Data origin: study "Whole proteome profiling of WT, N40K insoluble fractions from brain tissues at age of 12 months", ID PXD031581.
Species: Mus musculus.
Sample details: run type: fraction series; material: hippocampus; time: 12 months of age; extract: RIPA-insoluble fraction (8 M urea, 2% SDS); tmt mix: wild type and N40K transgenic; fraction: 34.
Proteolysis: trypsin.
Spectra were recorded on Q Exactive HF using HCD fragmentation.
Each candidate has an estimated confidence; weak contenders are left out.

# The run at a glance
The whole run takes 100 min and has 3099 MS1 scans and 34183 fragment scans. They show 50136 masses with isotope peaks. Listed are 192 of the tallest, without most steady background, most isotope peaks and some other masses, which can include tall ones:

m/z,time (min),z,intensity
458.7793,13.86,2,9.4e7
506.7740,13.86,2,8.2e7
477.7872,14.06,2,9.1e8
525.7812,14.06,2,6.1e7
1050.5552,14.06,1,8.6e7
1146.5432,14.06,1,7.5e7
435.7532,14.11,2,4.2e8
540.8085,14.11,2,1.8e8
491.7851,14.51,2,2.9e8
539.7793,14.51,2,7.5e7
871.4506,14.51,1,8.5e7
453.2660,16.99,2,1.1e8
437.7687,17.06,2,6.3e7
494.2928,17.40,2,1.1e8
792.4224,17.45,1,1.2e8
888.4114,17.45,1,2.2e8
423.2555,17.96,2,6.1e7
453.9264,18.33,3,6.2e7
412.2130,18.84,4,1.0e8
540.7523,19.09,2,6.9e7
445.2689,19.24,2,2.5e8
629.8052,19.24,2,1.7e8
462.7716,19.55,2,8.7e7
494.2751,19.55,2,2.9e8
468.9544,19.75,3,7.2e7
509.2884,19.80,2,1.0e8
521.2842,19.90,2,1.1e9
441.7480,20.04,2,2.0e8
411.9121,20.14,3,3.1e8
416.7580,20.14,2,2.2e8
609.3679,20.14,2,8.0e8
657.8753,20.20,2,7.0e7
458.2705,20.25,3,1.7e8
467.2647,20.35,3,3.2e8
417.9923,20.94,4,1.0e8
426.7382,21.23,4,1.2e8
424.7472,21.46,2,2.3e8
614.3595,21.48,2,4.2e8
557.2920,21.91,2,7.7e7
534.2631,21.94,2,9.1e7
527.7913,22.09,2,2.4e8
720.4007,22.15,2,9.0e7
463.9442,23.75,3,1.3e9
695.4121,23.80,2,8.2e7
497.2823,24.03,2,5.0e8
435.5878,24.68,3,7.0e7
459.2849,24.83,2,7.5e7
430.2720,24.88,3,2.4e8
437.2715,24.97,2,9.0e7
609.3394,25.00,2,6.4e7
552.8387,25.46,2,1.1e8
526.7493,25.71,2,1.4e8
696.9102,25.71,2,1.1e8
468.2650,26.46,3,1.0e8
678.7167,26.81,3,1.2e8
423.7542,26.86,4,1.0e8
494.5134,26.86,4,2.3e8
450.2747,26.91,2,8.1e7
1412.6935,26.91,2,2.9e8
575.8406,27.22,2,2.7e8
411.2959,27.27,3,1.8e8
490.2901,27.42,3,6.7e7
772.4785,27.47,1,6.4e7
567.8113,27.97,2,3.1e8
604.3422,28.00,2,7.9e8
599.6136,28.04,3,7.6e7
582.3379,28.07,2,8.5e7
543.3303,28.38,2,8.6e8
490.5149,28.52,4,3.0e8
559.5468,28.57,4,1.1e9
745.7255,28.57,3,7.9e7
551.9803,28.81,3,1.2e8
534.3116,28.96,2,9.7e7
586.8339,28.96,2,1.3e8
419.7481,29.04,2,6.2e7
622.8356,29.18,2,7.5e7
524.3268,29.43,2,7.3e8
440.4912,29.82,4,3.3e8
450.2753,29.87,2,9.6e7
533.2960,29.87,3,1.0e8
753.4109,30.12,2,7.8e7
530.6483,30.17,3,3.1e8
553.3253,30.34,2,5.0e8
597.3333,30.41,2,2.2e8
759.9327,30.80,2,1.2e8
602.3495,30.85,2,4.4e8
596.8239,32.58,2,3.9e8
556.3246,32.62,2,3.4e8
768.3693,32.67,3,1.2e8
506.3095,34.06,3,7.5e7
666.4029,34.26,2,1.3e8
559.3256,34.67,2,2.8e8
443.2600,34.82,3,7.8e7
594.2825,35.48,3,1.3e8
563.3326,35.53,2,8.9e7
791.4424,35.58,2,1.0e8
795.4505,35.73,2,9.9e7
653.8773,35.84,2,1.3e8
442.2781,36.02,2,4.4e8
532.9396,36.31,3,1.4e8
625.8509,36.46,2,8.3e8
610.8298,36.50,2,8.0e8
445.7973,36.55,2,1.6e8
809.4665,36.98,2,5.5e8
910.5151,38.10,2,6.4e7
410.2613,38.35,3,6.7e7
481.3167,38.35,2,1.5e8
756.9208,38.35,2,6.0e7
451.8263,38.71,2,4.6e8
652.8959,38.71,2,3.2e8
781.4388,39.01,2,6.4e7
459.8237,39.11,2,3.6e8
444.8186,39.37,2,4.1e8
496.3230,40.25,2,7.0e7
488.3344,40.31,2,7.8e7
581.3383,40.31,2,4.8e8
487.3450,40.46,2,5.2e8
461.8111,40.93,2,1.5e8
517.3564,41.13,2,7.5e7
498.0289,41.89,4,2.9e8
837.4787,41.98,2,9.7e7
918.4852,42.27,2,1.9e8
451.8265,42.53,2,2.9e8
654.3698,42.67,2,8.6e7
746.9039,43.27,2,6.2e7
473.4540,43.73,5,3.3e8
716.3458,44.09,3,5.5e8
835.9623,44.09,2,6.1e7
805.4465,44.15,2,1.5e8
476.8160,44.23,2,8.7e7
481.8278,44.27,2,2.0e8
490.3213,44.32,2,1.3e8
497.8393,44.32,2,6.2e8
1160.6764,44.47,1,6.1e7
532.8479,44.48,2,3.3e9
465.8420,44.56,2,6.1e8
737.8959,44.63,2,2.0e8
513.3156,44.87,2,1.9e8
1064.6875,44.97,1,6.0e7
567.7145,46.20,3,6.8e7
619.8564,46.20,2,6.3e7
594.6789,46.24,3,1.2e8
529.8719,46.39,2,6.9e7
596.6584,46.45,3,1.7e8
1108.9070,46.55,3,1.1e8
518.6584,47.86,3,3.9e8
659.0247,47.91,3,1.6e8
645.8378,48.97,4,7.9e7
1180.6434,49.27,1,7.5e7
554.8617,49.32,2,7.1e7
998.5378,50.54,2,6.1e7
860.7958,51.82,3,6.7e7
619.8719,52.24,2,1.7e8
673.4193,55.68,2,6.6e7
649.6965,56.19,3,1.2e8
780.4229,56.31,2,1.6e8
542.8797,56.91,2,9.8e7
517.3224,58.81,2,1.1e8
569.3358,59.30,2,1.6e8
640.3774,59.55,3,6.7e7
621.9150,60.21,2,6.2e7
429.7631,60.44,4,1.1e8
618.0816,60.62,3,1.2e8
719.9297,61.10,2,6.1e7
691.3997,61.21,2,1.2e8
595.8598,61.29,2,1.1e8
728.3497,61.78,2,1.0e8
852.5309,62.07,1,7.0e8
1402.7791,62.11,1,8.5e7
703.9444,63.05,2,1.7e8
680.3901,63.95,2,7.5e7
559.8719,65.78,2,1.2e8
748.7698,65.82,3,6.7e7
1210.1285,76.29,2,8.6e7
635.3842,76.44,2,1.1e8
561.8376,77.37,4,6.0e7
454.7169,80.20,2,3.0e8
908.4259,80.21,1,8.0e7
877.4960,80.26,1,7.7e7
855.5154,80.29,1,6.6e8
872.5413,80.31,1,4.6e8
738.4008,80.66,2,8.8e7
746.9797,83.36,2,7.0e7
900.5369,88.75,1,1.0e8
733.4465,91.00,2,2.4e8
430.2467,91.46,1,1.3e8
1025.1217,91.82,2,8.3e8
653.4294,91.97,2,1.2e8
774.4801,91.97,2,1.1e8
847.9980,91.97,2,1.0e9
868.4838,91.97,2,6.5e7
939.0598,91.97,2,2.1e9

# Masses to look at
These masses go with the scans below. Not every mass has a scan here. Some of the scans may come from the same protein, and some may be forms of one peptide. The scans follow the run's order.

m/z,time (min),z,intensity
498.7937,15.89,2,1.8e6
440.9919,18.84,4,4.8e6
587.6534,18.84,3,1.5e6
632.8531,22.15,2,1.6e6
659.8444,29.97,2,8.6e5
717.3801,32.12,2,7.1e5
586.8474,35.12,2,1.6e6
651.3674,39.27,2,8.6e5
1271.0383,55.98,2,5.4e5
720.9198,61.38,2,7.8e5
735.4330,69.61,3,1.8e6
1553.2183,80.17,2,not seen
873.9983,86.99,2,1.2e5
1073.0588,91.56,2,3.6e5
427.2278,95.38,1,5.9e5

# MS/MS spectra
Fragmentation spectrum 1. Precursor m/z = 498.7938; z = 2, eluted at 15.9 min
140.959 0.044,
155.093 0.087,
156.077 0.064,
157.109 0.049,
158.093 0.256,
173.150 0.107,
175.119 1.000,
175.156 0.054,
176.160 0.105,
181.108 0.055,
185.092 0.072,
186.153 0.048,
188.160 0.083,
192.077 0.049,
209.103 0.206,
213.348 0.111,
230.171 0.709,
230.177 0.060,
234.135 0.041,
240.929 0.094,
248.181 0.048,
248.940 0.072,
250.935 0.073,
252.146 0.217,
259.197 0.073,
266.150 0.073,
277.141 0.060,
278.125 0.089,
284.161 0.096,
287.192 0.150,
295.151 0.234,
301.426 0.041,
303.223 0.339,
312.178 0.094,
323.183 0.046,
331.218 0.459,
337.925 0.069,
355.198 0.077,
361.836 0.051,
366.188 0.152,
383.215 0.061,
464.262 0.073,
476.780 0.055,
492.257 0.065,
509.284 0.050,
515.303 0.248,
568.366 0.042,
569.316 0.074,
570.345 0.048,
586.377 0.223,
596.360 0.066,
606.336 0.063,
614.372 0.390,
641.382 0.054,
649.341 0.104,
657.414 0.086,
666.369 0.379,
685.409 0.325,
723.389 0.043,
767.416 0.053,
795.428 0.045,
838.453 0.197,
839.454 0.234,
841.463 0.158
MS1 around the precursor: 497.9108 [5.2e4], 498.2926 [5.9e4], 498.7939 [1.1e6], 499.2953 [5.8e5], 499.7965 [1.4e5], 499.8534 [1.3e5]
Peptide candidates: {"(+229.16)-TPSVAHR": "99%"}
Identified fragments: 157.109 [y1-H2O] | 158.093 [y1-NH3] | 175.119 [y1] | 181.108 [int. AH-CO] | 185.092 [int. PS] | 209.103 [int. AH] | 230.171 [cleaved tag] | 266.150 [int. PSV-H2O] | 284.161 [int. PSV] | 295.151 [y2-NH3] | 303.223 [a1] | 312.178 [y2] | 331.218 [b1] | 355.198 [int. PSVA] | 366.188 [y3-NH3] | 383.215 [y3] | 492.257 [int. PSVAH] | 515.303 [b3] | 569.316 [y5] | 586.377 [a4] | 596.360 [b4-H2O] | 614.372 [b4] | 649.341 [y6-NH3] | 657.414 [a5] | 666.369 [y6] | 685.409 [b5]

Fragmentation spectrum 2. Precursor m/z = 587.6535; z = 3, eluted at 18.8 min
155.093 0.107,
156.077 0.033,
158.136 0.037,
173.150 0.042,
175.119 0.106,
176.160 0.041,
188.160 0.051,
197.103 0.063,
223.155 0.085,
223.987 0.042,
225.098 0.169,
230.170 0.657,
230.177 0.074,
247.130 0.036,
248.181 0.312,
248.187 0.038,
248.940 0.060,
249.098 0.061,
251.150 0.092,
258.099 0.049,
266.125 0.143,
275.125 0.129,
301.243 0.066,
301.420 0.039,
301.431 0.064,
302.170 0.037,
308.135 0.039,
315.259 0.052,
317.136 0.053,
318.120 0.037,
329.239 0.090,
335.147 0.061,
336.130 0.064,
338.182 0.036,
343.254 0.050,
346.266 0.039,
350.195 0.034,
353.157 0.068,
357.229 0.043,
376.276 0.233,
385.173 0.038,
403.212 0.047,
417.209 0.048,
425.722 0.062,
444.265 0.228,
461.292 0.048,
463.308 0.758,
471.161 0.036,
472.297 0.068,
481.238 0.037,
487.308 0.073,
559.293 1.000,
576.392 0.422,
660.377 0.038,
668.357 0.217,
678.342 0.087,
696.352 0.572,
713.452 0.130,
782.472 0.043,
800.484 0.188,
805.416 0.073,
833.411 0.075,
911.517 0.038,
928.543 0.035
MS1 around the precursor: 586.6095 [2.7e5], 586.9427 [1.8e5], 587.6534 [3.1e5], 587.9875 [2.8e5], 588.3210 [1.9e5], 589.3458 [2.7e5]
Peptide candidates: {"(+229.16)-VDDHHQSHLSK(+229.16)": "99%"}
Identified fragments: 197.103 [int. SH-CO] | 223.155 [y2-H2O 2+] | 225.098 [int. SH] | 230.170 [cleaved tag] | 247.130 [int. HH-CO] | 251.150 [int. HL] | 266.125 [int. HQ] | 275.125 [int. HH] | 301.243 [a1] | 329.239 [b1] | 335.147 [int. HQS-H2O] | 338.182 [int. SHL] | 353.157 [int. HQS] | 357.229 [y4 2+] | 376.276 [y1] | 417.209 [b5 2+] | 444.265 [b2] | 463.308 [y2] | 481.238 [b6 2+] | 559.293 [b3] | 576.392 [y3] | 668.357 [a4] | 678.342 [b4-H2O] | 696.352 [b4] | 713.452 [y4] | 782.472 [y5-H2O] | 800.484 [y5] | 805.416 [a5] | 833.411 [b5] | 911.517 [y6-NH3] | 928.543 [y6]

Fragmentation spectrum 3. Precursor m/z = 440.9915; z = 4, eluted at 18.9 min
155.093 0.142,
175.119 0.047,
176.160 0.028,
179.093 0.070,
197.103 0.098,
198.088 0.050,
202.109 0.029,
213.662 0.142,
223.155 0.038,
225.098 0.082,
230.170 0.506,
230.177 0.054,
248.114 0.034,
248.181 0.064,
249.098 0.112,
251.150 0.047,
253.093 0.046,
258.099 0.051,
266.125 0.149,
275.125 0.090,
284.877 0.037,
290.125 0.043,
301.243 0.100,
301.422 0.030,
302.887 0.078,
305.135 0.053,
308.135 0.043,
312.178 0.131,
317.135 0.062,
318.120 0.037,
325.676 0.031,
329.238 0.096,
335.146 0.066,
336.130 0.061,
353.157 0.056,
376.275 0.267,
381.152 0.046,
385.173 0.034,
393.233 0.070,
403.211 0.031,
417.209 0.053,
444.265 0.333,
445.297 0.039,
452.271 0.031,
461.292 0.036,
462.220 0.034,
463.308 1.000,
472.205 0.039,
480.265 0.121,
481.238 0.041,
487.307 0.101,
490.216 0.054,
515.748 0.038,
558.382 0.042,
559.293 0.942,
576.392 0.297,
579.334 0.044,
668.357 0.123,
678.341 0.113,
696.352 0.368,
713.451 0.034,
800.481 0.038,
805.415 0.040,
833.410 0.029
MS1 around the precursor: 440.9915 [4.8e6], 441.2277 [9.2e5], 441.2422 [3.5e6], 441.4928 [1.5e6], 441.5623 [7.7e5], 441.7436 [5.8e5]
Same neutral mass as scan 2, in a different charge state and at about the same time. The peaks in common include scan 2's b5, b5 2+, b6 2+, y1, y2, y3, y4 and y5.
Peptide candidates: {"(+229.16)-VDDHHQSHLSK(+229.16)": "99%"}
Identified fragments: 197.103 [int. SH-CO] | 223.155 [y2-H2O 2+] | 225.098 [int. SH] | 230.170 [cleaved tag] | 251.150 [int. HL] | 253.093 [int. DH] | 266.125 [int. HQ] | 275.125 [int. HH] | 301.243 [a1] | 301.422 [y8 4+] | 329.238 [b1] | 335.146 [int. HQS-H2O] | 353.157 [int. HQS] | 376.275 [y1] | 417.209 [b5 2+] | 444.265 [b2] | 445.297 [y2-H2O] | 463.308 [y2] | 481.238 [b6 2+] | 490.216 [int. HHQS] | 515.748 [b7-H2O 2+] | 558.382 [y3-H2O] | 559.293 [b3] | 576.392 [y3] | 668.357 [a4] | 678.341 [b4-H2O] | 696.352 [b4] | 713.451 [y4] | 800.481 [y5] | 805.415 [a5] | 833.410 [b5]

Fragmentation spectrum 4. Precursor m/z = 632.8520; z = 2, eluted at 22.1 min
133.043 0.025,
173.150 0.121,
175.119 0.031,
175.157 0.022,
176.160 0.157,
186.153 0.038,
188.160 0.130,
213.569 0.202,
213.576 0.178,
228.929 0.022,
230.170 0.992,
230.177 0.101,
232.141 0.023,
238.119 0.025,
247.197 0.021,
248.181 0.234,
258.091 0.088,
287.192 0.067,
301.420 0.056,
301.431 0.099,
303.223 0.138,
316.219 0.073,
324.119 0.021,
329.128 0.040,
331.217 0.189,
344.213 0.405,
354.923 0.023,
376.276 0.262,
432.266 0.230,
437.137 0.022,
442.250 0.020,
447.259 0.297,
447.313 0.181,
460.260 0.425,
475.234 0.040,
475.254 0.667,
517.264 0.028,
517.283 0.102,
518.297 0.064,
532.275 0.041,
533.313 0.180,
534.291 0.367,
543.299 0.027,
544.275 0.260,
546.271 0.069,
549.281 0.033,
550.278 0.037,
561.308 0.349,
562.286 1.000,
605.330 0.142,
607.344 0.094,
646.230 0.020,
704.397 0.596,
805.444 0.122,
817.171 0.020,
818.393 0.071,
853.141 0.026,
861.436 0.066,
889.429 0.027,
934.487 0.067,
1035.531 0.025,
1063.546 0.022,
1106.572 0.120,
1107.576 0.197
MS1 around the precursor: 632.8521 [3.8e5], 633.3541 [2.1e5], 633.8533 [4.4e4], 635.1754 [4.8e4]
Peptide candidates: {"(+229.16)-TETPC(+57.02)AK(+229.16)": "99%"}
Identified fragments: 133.043 [imm(C(cam))] | 230.170 [cleaved tag] | 303.223 [a1] | 329.128 [int. PC(+57.02)A] | 331.217 [b1] | 376.276 [y1] | 432.266 [a2] | 442.250 [b2-H2O] | 447.313 [y2] | 460.260 [b2] | 533.313 [a3] | 543.299 [b3-H2O] | 561.308 [b3] | 607.344 [y3] | 704.397 [y4] | 805.444 [y5] | 818.393 [b5] | 861.436 [a6] | 889.429 [b6] | 934.487 [y6]

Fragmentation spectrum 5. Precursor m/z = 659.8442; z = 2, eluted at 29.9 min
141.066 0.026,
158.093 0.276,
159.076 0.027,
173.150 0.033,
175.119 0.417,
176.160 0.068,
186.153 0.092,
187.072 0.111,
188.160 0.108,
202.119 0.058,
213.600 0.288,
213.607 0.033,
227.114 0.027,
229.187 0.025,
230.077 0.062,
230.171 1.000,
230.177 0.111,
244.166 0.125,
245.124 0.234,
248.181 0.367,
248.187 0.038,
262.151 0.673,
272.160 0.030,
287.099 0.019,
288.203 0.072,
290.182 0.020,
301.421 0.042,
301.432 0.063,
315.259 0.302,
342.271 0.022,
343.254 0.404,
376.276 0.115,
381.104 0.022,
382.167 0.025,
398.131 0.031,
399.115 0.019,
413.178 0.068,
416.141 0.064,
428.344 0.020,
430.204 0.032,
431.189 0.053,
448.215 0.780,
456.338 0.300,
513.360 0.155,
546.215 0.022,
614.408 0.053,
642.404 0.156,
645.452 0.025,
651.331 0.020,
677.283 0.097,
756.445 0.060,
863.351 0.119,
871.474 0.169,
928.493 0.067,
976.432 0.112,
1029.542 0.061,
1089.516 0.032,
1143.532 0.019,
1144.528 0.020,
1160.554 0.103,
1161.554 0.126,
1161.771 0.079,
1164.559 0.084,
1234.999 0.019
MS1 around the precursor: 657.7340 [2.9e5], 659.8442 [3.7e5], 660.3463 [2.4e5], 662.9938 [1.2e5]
Peptide candidates: {"(+229.16)-LLGENDGESR": "99%"}
Identified fragments: 158.093 [y1-NH3] | 159.076 [int. GE-CO] | 175.119 [y1] | 187.072 [int. GE] | 230.077 [int. ND] | 230.171 [cleaved tag] | 245.124 [y2-NH3] | 262.151 [y2] | 287.099 [int. NDG] | 315.259 [a1] | 343.254 [b1] | 416.141 [int. GEND] | 428.344 [a2] | 430.204 [y4-H2O] | 431.189 [y4-NH3] | 448.215 [y4] | 456.338 [b2] | 513.360 [b3] | 546.215 [y5-NH3] | 614.408 [a4] | 642.404 [b4] | 651.331 [p-NH3 2+] | 677.283 [y6] | 756.445 [b5] | 863.351 [y8] | 871.474 [b6] | 928.493 [b7] | 976.432 [y9]

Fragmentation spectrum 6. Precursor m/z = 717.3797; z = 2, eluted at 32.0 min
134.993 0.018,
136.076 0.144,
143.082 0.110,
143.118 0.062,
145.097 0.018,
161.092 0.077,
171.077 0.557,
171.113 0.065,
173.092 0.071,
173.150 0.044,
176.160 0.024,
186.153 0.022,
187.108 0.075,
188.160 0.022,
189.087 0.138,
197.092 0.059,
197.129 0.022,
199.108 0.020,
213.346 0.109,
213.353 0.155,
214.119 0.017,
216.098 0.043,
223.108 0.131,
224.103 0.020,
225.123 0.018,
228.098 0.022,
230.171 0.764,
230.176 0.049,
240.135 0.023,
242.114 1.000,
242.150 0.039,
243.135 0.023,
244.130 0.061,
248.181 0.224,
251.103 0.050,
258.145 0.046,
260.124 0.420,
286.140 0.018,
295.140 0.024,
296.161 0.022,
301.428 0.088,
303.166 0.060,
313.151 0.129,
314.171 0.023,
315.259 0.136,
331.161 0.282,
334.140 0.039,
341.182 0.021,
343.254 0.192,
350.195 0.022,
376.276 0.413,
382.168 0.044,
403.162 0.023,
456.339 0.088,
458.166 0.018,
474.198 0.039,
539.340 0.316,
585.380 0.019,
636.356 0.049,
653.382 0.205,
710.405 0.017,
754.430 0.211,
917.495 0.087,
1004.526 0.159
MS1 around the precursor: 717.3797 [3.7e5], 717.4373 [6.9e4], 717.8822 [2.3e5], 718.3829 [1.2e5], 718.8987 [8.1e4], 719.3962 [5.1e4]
Peptide candidates: {"STAAVSYTNYK(+229.16)": "99%"}
Identified fragments: 136.076 [imm(Y)] | 143.082 [int. AA] | 143.118 [int. AV-CO] | 145.097 [int. TA-CO] | 161.092 [a2] | 171.077 [b2-H2O] | 171.113 [int. AV] | 173.092 [int. TA] | 187.108 [int. VS] | 189.087 [b2] | 216.098 [int. TN] | 223.108 [int. SY-CO] | 230.171 [cleaved tag] | 240.135 [int. AVS-H2O] | 242.114 [b3-H2O] | 242.150 [int. AAV] | 244.130 [int. TAA] | 251.103 [int. SY] | 258.145 [int. AVS] | 260.124 [b3] | 303.166 [a4] | 313.151 [b4-H2O] | 331.161 [b4] | 376.276 [y1] | 539.340 [y2] | 636.356 [y3-NH3] | 653.382 [y3] | 754.430 [y4] | 917.495 [y5] | 1004.526 [y6]

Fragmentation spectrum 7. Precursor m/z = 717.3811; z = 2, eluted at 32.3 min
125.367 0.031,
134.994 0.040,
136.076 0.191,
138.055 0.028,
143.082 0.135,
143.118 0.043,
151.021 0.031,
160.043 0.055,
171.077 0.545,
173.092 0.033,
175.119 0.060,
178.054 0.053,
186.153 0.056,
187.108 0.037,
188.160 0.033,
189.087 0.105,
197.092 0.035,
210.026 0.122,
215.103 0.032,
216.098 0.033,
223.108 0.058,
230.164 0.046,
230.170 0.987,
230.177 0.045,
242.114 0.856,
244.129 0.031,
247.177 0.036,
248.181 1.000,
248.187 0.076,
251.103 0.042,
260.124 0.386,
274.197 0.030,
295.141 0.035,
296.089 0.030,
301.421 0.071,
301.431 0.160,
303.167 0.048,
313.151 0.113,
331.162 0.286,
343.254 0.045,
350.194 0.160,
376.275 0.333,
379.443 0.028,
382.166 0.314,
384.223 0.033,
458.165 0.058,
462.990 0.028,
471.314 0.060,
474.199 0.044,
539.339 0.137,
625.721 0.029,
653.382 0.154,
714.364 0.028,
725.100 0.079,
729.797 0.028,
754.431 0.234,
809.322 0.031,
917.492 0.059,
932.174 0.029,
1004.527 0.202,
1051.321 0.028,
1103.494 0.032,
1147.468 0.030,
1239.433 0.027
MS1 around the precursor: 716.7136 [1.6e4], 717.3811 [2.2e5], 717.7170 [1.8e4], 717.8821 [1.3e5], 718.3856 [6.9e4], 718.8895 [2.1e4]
The same precursor as scan 6 and at about the same time. The peaks in common include that scan's b3, b4, y1, y2, y3, y4, y5 and y6.
Peptide candidates: {"STAAVSYTNYK(+229.16)": "99%"}
Identified fragments: 136.076 [imm(Y)] | 143.082 [int. AA] | 171.077 [b2-H2O] | 173.092 [int. TA] | 187.108 [int. VS] | 189.087 [b2] | 216.098 [int. TN] | 223.108 [int. SY-CO] | 230.170 [cleaved tag] | 242.114 [b3-H2O] | 244.129 [int. TAA] | 251.103 [int. SY] | 260.124 [b3] | 303.167 [a4] | 313.151 [b4-H2O] | 331.162 [b4] | 376.275 [y1] | 539.339 [y2] | 653.382 [y3] | 754.431 [y4] | 917.492 [y5] | 1004.527 [y6]

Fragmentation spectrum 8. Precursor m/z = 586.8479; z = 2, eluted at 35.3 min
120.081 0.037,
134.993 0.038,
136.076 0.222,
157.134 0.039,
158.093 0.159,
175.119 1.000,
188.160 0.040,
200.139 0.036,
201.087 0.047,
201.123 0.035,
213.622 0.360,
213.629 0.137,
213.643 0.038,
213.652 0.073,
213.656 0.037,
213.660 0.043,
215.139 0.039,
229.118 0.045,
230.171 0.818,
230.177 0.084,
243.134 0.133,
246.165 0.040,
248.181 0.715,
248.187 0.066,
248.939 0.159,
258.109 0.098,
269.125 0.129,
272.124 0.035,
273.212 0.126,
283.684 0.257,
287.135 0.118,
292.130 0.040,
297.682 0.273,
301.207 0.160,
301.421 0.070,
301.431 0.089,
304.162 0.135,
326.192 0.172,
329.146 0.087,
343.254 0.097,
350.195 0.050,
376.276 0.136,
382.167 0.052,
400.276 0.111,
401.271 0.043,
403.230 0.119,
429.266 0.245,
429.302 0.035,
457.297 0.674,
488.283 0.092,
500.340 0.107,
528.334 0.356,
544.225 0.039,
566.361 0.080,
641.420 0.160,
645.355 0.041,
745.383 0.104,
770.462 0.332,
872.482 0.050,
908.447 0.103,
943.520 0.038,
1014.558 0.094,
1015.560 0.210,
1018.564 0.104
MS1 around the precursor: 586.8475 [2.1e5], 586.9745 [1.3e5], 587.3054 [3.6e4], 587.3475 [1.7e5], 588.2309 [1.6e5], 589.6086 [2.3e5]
Peptide candidates: {"(+229.16)-AQVLEVER": "99%"}
Identified fragments: 158.093 [y1-NH3] | 175.119 [y1] | 230.171 [cleaved tag] | 273.212 [a1] | 287.135 [y2-NH3] | 301.207 [b1] | 304.162 [y2] | 401.271 [a2] | 403.230 [y3] | 429.266 [b2] | 500.340 [a3] | 528.334 [b3] | 641.420 [b4] | 645.355 [y5] | 770.462 [b5] | 872.482 [y7]

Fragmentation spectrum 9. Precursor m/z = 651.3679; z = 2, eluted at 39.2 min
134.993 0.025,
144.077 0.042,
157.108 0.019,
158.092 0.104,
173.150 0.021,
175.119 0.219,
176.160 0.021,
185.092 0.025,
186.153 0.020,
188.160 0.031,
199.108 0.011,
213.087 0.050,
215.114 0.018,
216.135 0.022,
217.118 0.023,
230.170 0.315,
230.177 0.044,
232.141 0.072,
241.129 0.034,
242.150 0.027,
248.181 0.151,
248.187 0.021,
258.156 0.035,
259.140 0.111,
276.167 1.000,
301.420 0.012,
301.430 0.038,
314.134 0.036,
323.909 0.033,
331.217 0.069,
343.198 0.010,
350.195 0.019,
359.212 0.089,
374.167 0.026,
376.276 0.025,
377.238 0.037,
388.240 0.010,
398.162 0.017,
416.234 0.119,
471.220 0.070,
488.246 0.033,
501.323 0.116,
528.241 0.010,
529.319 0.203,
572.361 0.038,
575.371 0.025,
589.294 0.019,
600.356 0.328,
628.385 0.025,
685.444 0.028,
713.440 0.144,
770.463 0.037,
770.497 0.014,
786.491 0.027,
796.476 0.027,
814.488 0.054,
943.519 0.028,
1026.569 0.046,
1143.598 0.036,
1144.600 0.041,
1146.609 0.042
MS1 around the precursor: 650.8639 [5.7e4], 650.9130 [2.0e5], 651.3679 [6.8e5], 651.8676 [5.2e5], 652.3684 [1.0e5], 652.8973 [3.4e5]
Peptide candidates: {"(+229.16)-EGLALTPDTR": "99%"}
Identified fragments: 157.108 [y1-H2O] | 158.092 [y1-NH3] | 175.119 [y1] | 185.092 [int. PD-CO] | 199.108 [int. TP] | 213.087 [int. PD] | 230.170 [cleaved tag] | 242.150 [int. GLA] | 258.156 [y2-H2O] | 259.140 [y2-NH3] | 276.167 [y2] | 314.134 [int. TPD] | 331.217 [a1] | 359.212 [b1] | 374.167 [y3-NH3] | 388.240 [a2] | 416.234 [b2] | 471.220 [y4-NH3] | 488.246 [y4] | 501.323 [a3] | 529.319 [b3] | 572.361 [a4] | 589.294 [y5] | 600.356 [b4] | 685.444 [a5] | 713.440 [b5] | 786.491 [a6] | 796.476 [b6-H2O] | 814.488 [b6] | 943.519 [y9] | 1026.569 [b8]

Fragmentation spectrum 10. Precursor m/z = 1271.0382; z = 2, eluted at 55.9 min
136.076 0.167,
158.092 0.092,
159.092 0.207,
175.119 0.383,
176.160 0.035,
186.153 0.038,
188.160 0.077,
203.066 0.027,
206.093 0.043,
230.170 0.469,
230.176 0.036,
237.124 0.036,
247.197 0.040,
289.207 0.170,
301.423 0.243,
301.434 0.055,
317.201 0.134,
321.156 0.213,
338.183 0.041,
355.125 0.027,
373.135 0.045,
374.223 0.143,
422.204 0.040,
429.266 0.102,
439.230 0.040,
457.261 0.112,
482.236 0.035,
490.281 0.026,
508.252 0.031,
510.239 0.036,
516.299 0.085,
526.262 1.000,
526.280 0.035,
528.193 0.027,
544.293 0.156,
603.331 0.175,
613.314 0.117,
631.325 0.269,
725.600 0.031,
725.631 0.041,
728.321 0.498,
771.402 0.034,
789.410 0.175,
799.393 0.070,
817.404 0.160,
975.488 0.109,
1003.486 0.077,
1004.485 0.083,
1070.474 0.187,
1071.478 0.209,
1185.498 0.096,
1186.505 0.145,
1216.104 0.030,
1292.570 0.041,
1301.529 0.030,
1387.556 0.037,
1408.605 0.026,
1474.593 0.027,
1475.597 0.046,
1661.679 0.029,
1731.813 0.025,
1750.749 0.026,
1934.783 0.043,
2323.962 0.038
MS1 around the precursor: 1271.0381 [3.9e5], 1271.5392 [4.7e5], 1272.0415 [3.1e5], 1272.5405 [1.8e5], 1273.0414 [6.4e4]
Peptide candidates: {"(+229.16)-SGM(+15.99)SSWWSSDDNLDSDSTYR": "98%"}
Identified fragments: 136.076 [imm(Y)] | 158.092 [y1-NH3] | 159.092 [imm(W)] | 175.119 [y1] | 203.066 [int. SD] | 230.170 [cleaved tag] | 289.207 [a1] | 317.201 [b1] | 321.156 [y2-NH3] | 338.183 [y2] | 374.223 [b2] | 422.204 [y3-NH3] | 439.230 [y3] | 457.261 [b3-CH4SO] | 508.252 [y4-H2O] | 526.262 [y4] | 544.293 [b4-CH4SO] | 631.325 [b5-CH4SO] | 728.321 [y6] | 817.404 [b6-CH4SO] | 1003.486 [b7-CH4SO] | 1004.485 [b7-CH4SO iso1] | 1070.474 [y9] | 1071.478 [y9 iso1] | 1185.498 [y10] | 1292.570 [b10-CH4SO] | 1387.556 [y12] | 1474.593 [y13] | 1475.597 [y13 iso1]

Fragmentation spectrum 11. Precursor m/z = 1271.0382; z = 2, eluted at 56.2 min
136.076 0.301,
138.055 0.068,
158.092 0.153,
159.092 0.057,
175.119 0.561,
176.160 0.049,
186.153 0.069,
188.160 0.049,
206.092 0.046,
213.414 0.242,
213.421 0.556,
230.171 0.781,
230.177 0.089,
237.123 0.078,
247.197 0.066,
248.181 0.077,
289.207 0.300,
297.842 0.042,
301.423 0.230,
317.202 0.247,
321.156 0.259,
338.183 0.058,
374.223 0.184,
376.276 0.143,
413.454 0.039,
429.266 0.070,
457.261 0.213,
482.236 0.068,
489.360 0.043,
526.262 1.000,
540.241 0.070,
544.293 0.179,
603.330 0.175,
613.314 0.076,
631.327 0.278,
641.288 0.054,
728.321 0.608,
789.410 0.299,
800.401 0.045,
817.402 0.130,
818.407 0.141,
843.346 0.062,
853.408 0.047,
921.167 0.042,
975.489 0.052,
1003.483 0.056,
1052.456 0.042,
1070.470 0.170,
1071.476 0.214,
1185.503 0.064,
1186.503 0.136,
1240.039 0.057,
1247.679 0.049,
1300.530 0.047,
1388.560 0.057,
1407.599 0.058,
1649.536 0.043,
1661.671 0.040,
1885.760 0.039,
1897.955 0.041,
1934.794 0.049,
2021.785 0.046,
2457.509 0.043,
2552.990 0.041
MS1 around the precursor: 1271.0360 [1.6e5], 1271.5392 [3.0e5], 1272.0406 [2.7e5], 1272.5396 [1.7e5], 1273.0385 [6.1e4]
The same precursor as scan 10 and at about the same time. Shared peaks include that scan's b1, b2, y1, y2, y4, y6, y9 and y10.
Peptide candidates: {"(+229.16)-SGM(+15.99)SSWWSSDDNLDSDSTYR": "98%"}
Identified fragments: 136.076 [imm(Y)] | 158.092 [y1-NH3] | 159.092 [imm(W)] | 175.119 [y1] | 230.171 [cleaved tag] | 289.207 [a1] | 317.202 [b1] | 321.156 [y2-NH3] | 338.183 [y2] | 374.223 [b2] | 457.261 [b3-CH4SO] | 526.262 [y4] | 544.293 [b4-CH4SO] | 631.327 [b5-CH4SO] | 641.288 [y5] | 728.321 [y6] | 817.402 [b6-CH4SO] | 843.346 [y7] | 1003.483 [b7-CH4SO] | 1052.456 [y9-H2O] | 1070.470 [y9] | 1071.476 [y9 iso1] | 1185.503 [y10] | 1300.530 [y11] | 1407.599 [b11-CH4SO]

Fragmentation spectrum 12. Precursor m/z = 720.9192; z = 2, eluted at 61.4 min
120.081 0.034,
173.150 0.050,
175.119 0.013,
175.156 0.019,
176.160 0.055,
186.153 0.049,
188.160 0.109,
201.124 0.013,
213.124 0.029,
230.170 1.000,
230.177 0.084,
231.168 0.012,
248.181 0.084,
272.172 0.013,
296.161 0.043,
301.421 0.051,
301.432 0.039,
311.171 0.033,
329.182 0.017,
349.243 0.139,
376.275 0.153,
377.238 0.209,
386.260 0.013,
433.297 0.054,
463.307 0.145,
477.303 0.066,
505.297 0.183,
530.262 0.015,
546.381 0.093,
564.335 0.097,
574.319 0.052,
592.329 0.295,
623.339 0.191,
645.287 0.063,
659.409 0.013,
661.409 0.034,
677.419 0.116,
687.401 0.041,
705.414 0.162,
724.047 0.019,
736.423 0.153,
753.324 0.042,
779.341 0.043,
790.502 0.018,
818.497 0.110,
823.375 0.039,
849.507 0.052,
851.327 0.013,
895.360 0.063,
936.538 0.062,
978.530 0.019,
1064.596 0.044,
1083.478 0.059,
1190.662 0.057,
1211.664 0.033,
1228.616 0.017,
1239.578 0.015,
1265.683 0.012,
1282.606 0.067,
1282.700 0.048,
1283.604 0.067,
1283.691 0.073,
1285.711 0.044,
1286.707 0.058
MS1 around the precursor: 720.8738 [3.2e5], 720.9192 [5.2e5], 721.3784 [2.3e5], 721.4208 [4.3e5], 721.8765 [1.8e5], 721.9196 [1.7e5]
Peptide candidates: {"(+229.16)-FQSIIC(+57.02)SK(+229.16)": "99%"}
Identified fragments: 120.081 [imm(F)] | 201.124 [int. SI] | 230.170 [cleaved tag] | 311.171 [int. QSI-H2O] | 329.182 [int. QSI] | 349.243 [a1] | 376.275 [y1] | 377.238 [b1] | 463.307 [y2] | 477.303 [a2] | 505.297 [b2] | 564.335 [a3] | 574.319 [b3-H2O] | 592.329 [b3] | 623.339 [y3] | 677.419 [a4] | 687.401 [b4-H2O] | 705.414 [b4] | 736.423 [y4] | 790.502 [a5] | 818.497 [b5] | 849.507 [y5] | 936.538 [y6] | 978.530 [b6] | 1064.596 [y7]

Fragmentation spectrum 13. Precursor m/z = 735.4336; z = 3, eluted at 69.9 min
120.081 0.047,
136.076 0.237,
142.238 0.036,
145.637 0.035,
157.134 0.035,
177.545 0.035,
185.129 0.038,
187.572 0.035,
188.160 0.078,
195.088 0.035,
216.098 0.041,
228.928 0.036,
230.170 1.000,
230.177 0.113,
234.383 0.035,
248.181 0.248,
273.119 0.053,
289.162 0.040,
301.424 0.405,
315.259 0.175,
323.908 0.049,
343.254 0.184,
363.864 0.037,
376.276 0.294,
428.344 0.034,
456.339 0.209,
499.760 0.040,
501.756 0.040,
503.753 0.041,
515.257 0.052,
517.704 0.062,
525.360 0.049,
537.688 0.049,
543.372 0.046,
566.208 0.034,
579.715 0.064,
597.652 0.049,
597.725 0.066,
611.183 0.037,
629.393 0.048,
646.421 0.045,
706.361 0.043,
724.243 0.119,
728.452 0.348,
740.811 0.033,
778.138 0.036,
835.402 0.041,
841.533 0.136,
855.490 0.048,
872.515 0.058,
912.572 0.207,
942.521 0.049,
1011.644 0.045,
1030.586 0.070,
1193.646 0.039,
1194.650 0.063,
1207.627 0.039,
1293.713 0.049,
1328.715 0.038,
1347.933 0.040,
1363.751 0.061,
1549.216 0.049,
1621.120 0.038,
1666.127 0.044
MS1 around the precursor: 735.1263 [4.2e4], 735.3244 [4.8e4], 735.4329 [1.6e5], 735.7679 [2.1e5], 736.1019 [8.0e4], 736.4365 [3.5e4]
Peptide candidates: {"(+229.16)-LLSQGLAVYASPENRK(+229.16)": "99%"}
Identified fragments: 136.076 [imm(Y)] | 230.170 [cleaved tag] | 273.119 [int. SQG] | 315.259 [a1] | 343.254 [b1] | 376.276 [y1] | 428.344 [a2] | 456.339 [b2] | 525.360 [b3-H2O] | 543.372 [b3] | 629.393 [y3-NH3] | 646.421 [y3] | 728.452 [b5] | 841.533 [b6] | 855.490 [y5-NH3] | 872.515 [y5] | 912.572 [b7] | 942.521 [y6-NH3] | 1011.644 [b8] | 1030.586 [y7] | 1193.646 [y8] | 1363.751 [y10]

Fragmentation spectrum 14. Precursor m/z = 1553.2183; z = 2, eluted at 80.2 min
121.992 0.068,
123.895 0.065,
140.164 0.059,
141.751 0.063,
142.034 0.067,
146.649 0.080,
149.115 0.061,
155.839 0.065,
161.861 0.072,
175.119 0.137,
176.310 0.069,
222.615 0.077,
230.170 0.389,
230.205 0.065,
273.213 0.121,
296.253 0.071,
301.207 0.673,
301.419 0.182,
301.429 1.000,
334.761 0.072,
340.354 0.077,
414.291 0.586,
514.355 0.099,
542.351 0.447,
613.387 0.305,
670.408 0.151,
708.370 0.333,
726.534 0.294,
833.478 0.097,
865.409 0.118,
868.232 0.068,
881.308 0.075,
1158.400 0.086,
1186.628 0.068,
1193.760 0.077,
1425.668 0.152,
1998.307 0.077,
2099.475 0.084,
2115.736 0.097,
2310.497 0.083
Peptide candidates: {"(+229.16)-AIQAGYSQDDEC(+57.02)IPVMTSSN(+0.98)MTSTIR": "90%"}
Identified fragments: 175.119 [y1] | 230.170 [cleaved tag] | 273.213 [a1] | 301.207 [b1] | 414.291 [b2] | 514.355 [a3] | 542.351 [b3] | 613.387 [b4] | 670.408 [b5] | 708.370 [y6] | 833.478 [b6] | 1425.668 [y13]

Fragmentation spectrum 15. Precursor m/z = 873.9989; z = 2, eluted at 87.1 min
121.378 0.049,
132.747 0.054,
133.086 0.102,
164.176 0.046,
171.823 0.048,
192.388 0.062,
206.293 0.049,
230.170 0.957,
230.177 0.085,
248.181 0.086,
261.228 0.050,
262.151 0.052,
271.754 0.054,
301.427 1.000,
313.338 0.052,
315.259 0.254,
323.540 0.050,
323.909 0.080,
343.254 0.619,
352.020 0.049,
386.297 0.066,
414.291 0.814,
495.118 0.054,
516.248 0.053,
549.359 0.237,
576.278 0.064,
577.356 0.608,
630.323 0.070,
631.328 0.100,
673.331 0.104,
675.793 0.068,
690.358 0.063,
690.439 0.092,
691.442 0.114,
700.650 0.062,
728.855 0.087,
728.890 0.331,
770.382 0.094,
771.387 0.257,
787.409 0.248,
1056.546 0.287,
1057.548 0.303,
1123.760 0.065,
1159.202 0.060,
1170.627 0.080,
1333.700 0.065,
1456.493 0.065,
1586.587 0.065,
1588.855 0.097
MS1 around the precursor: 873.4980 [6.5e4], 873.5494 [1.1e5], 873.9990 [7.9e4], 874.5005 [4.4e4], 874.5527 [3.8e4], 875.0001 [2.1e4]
Peptide candidates: {"(+229.16)-LAYLPTAPPPFSSR selected as M+1": "99%"}
Identified fragments: 230.170 [cleaved tag] | 262.151 [y2] | 315.259 [a1] | 343.254 [b1] | 386.297 [a2] | 414.291 [b2] | 516.248 [int. PPFSS] | 549.359 [a3] | 576.278 [y5-NH3] | 577.356 [b3] | 673.331 [y6-NH3] | 690.358 [y6] | 690.439 [b4] | 691.442 [b4 iso1] | 770.382 [y7-NH3] | 771.387 [y7-NH3 iso1] | 787.409 [y7] | 1056.546 [y10] | 1057.548 [y10 iso1]

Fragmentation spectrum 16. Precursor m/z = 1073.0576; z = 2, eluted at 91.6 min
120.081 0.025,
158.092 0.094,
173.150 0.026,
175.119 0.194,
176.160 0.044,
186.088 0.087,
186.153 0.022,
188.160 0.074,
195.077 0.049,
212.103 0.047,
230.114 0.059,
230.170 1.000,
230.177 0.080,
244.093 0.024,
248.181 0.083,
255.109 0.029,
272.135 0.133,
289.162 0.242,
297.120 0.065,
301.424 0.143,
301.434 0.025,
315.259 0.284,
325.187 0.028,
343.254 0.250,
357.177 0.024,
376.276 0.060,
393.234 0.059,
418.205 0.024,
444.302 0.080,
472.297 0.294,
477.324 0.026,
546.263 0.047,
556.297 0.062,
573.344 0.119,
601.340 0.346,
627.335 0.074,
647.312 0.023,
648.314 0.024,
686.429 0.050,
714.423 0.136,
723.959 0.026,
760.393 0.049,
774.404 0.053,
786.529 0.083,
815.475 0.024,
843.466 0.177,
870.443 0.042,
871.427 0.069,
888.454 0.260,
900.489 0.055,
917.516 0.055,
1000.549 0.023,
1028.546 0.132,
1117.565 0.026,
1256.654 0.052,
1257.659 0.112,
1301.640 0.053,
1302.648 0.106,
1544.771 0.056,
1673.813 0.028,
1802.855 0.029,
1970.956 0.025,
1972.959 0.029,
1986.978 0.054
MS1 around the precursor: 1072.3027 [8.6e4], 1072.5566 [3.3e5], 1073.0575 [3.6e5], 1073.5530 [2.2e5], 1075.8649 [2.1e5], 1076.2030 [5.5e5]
Peptide candidates: {"(+229.16)-IEELEGQLDQLTQENR selected as M+1": "99%"}
Identified fragments: 158.092 [y1-NH3] | 175.119 [y1] | 186.088 [int. GQ] | 212.103 [int. TQ-H2O] | 230.114 [int. TQ] | 230.170 [cleaved tag] | 244.093 [int. DQ] | 272.135 [y2-NH3] | 289.162 [y2] | 315.259 [a1] | 343.254 [b1] | 357.177 [int. QLD] | 418.205 [y3] | 444.302 [a2] | 472.297 [b2] | 546.263 [y4] | 573.344 [a3] | 601.340 [b3] | 647.312 [y5] | 648.314 [y5 iso1] | 686.429 [a4] | 714.423 [b4] | 760.393 [y6] | 815.475 [a5] | 843.466 [b5] | 870.443 [y7-H2O] | 871.427 [y7-NH3] | 888.454 [y7] | 900.489 [b6] | 1000.549 [a7] | 1028.546 [b7] | 1256.654 [b9] | 1257.659 [b9 iso1] | 1301.640 [y11] | 1302.648 [y11 iso1]

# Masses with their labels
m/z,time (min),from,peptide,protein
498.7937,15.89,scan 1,(+229.16)-TPSVAHR,Dlgap2
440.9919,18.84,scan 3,(+229.16)-VDDHHQSHLSK(+229.16),Dlgap2
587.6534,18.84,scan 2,(+229.16)-VDDHHQSHLSK(+229.16),Dlgap2
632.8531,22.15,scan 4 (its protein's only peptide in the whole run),(+229.16)-TETPC(+57.02)AK(+229.16),Znf704 (rests on one peptide)
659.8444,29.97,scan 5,(+229.16)-LLGENDGESR,Herc2
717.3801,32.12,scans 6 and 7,STAAVSYTNYK(+229.16),Dlgap2
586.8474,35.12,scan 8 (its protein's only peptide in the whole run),(+229.16)-AQVLEVER,Pld1 (rests on one peptide)
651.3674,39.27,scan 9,(+229.16)-EGLALTPDTR,Dlgap2
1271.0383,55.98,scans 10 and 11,(+229.16)-SGM(+15.99)SSWWSSDDNLDSDSTYR,Dlgap2
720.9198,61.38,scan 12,(+229.16)-FQSIIC(+57.02)SK(+229.16),Herc2
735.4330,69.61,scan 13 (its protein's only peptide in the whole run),(+229.16)-LLSQGLAVYASPENRK(+229.16),Mrpl9 (rests on one peptide)
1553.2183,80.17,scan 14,(+229.16)-AIQAGYSQDDEC(+57.02)IPVMTSSN(+0.98)MTSTIR,Dlgap2
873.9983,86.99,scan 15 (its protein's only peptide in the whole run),(+229.16)-LAYLPTAPPPFSSR selected as M+1,Ncor2 (rests on one peptide)
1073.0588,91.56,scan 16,(+229.16)-IEELEGQLDQLTQENR selected as M+1,Iqsec2
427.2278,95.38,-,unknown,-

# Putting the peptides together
- Scans 1, 2, 3, 6, 7, 9, 10, 11 and 14: 6 peptides of Disks large-associated protein 2 (Dlgap2, Q8BJ42). These scans cover residues 266-276, 294-320, 358-367 and 578-614 of its 1059 residues.
- Scans 5 and 12: 2 peptides of E3 ubiquitin-protein ligase HERC2 (Herc2, Q4U2R1). These scans cover residues 345-352 and 3797-3806 of its 4836 residues.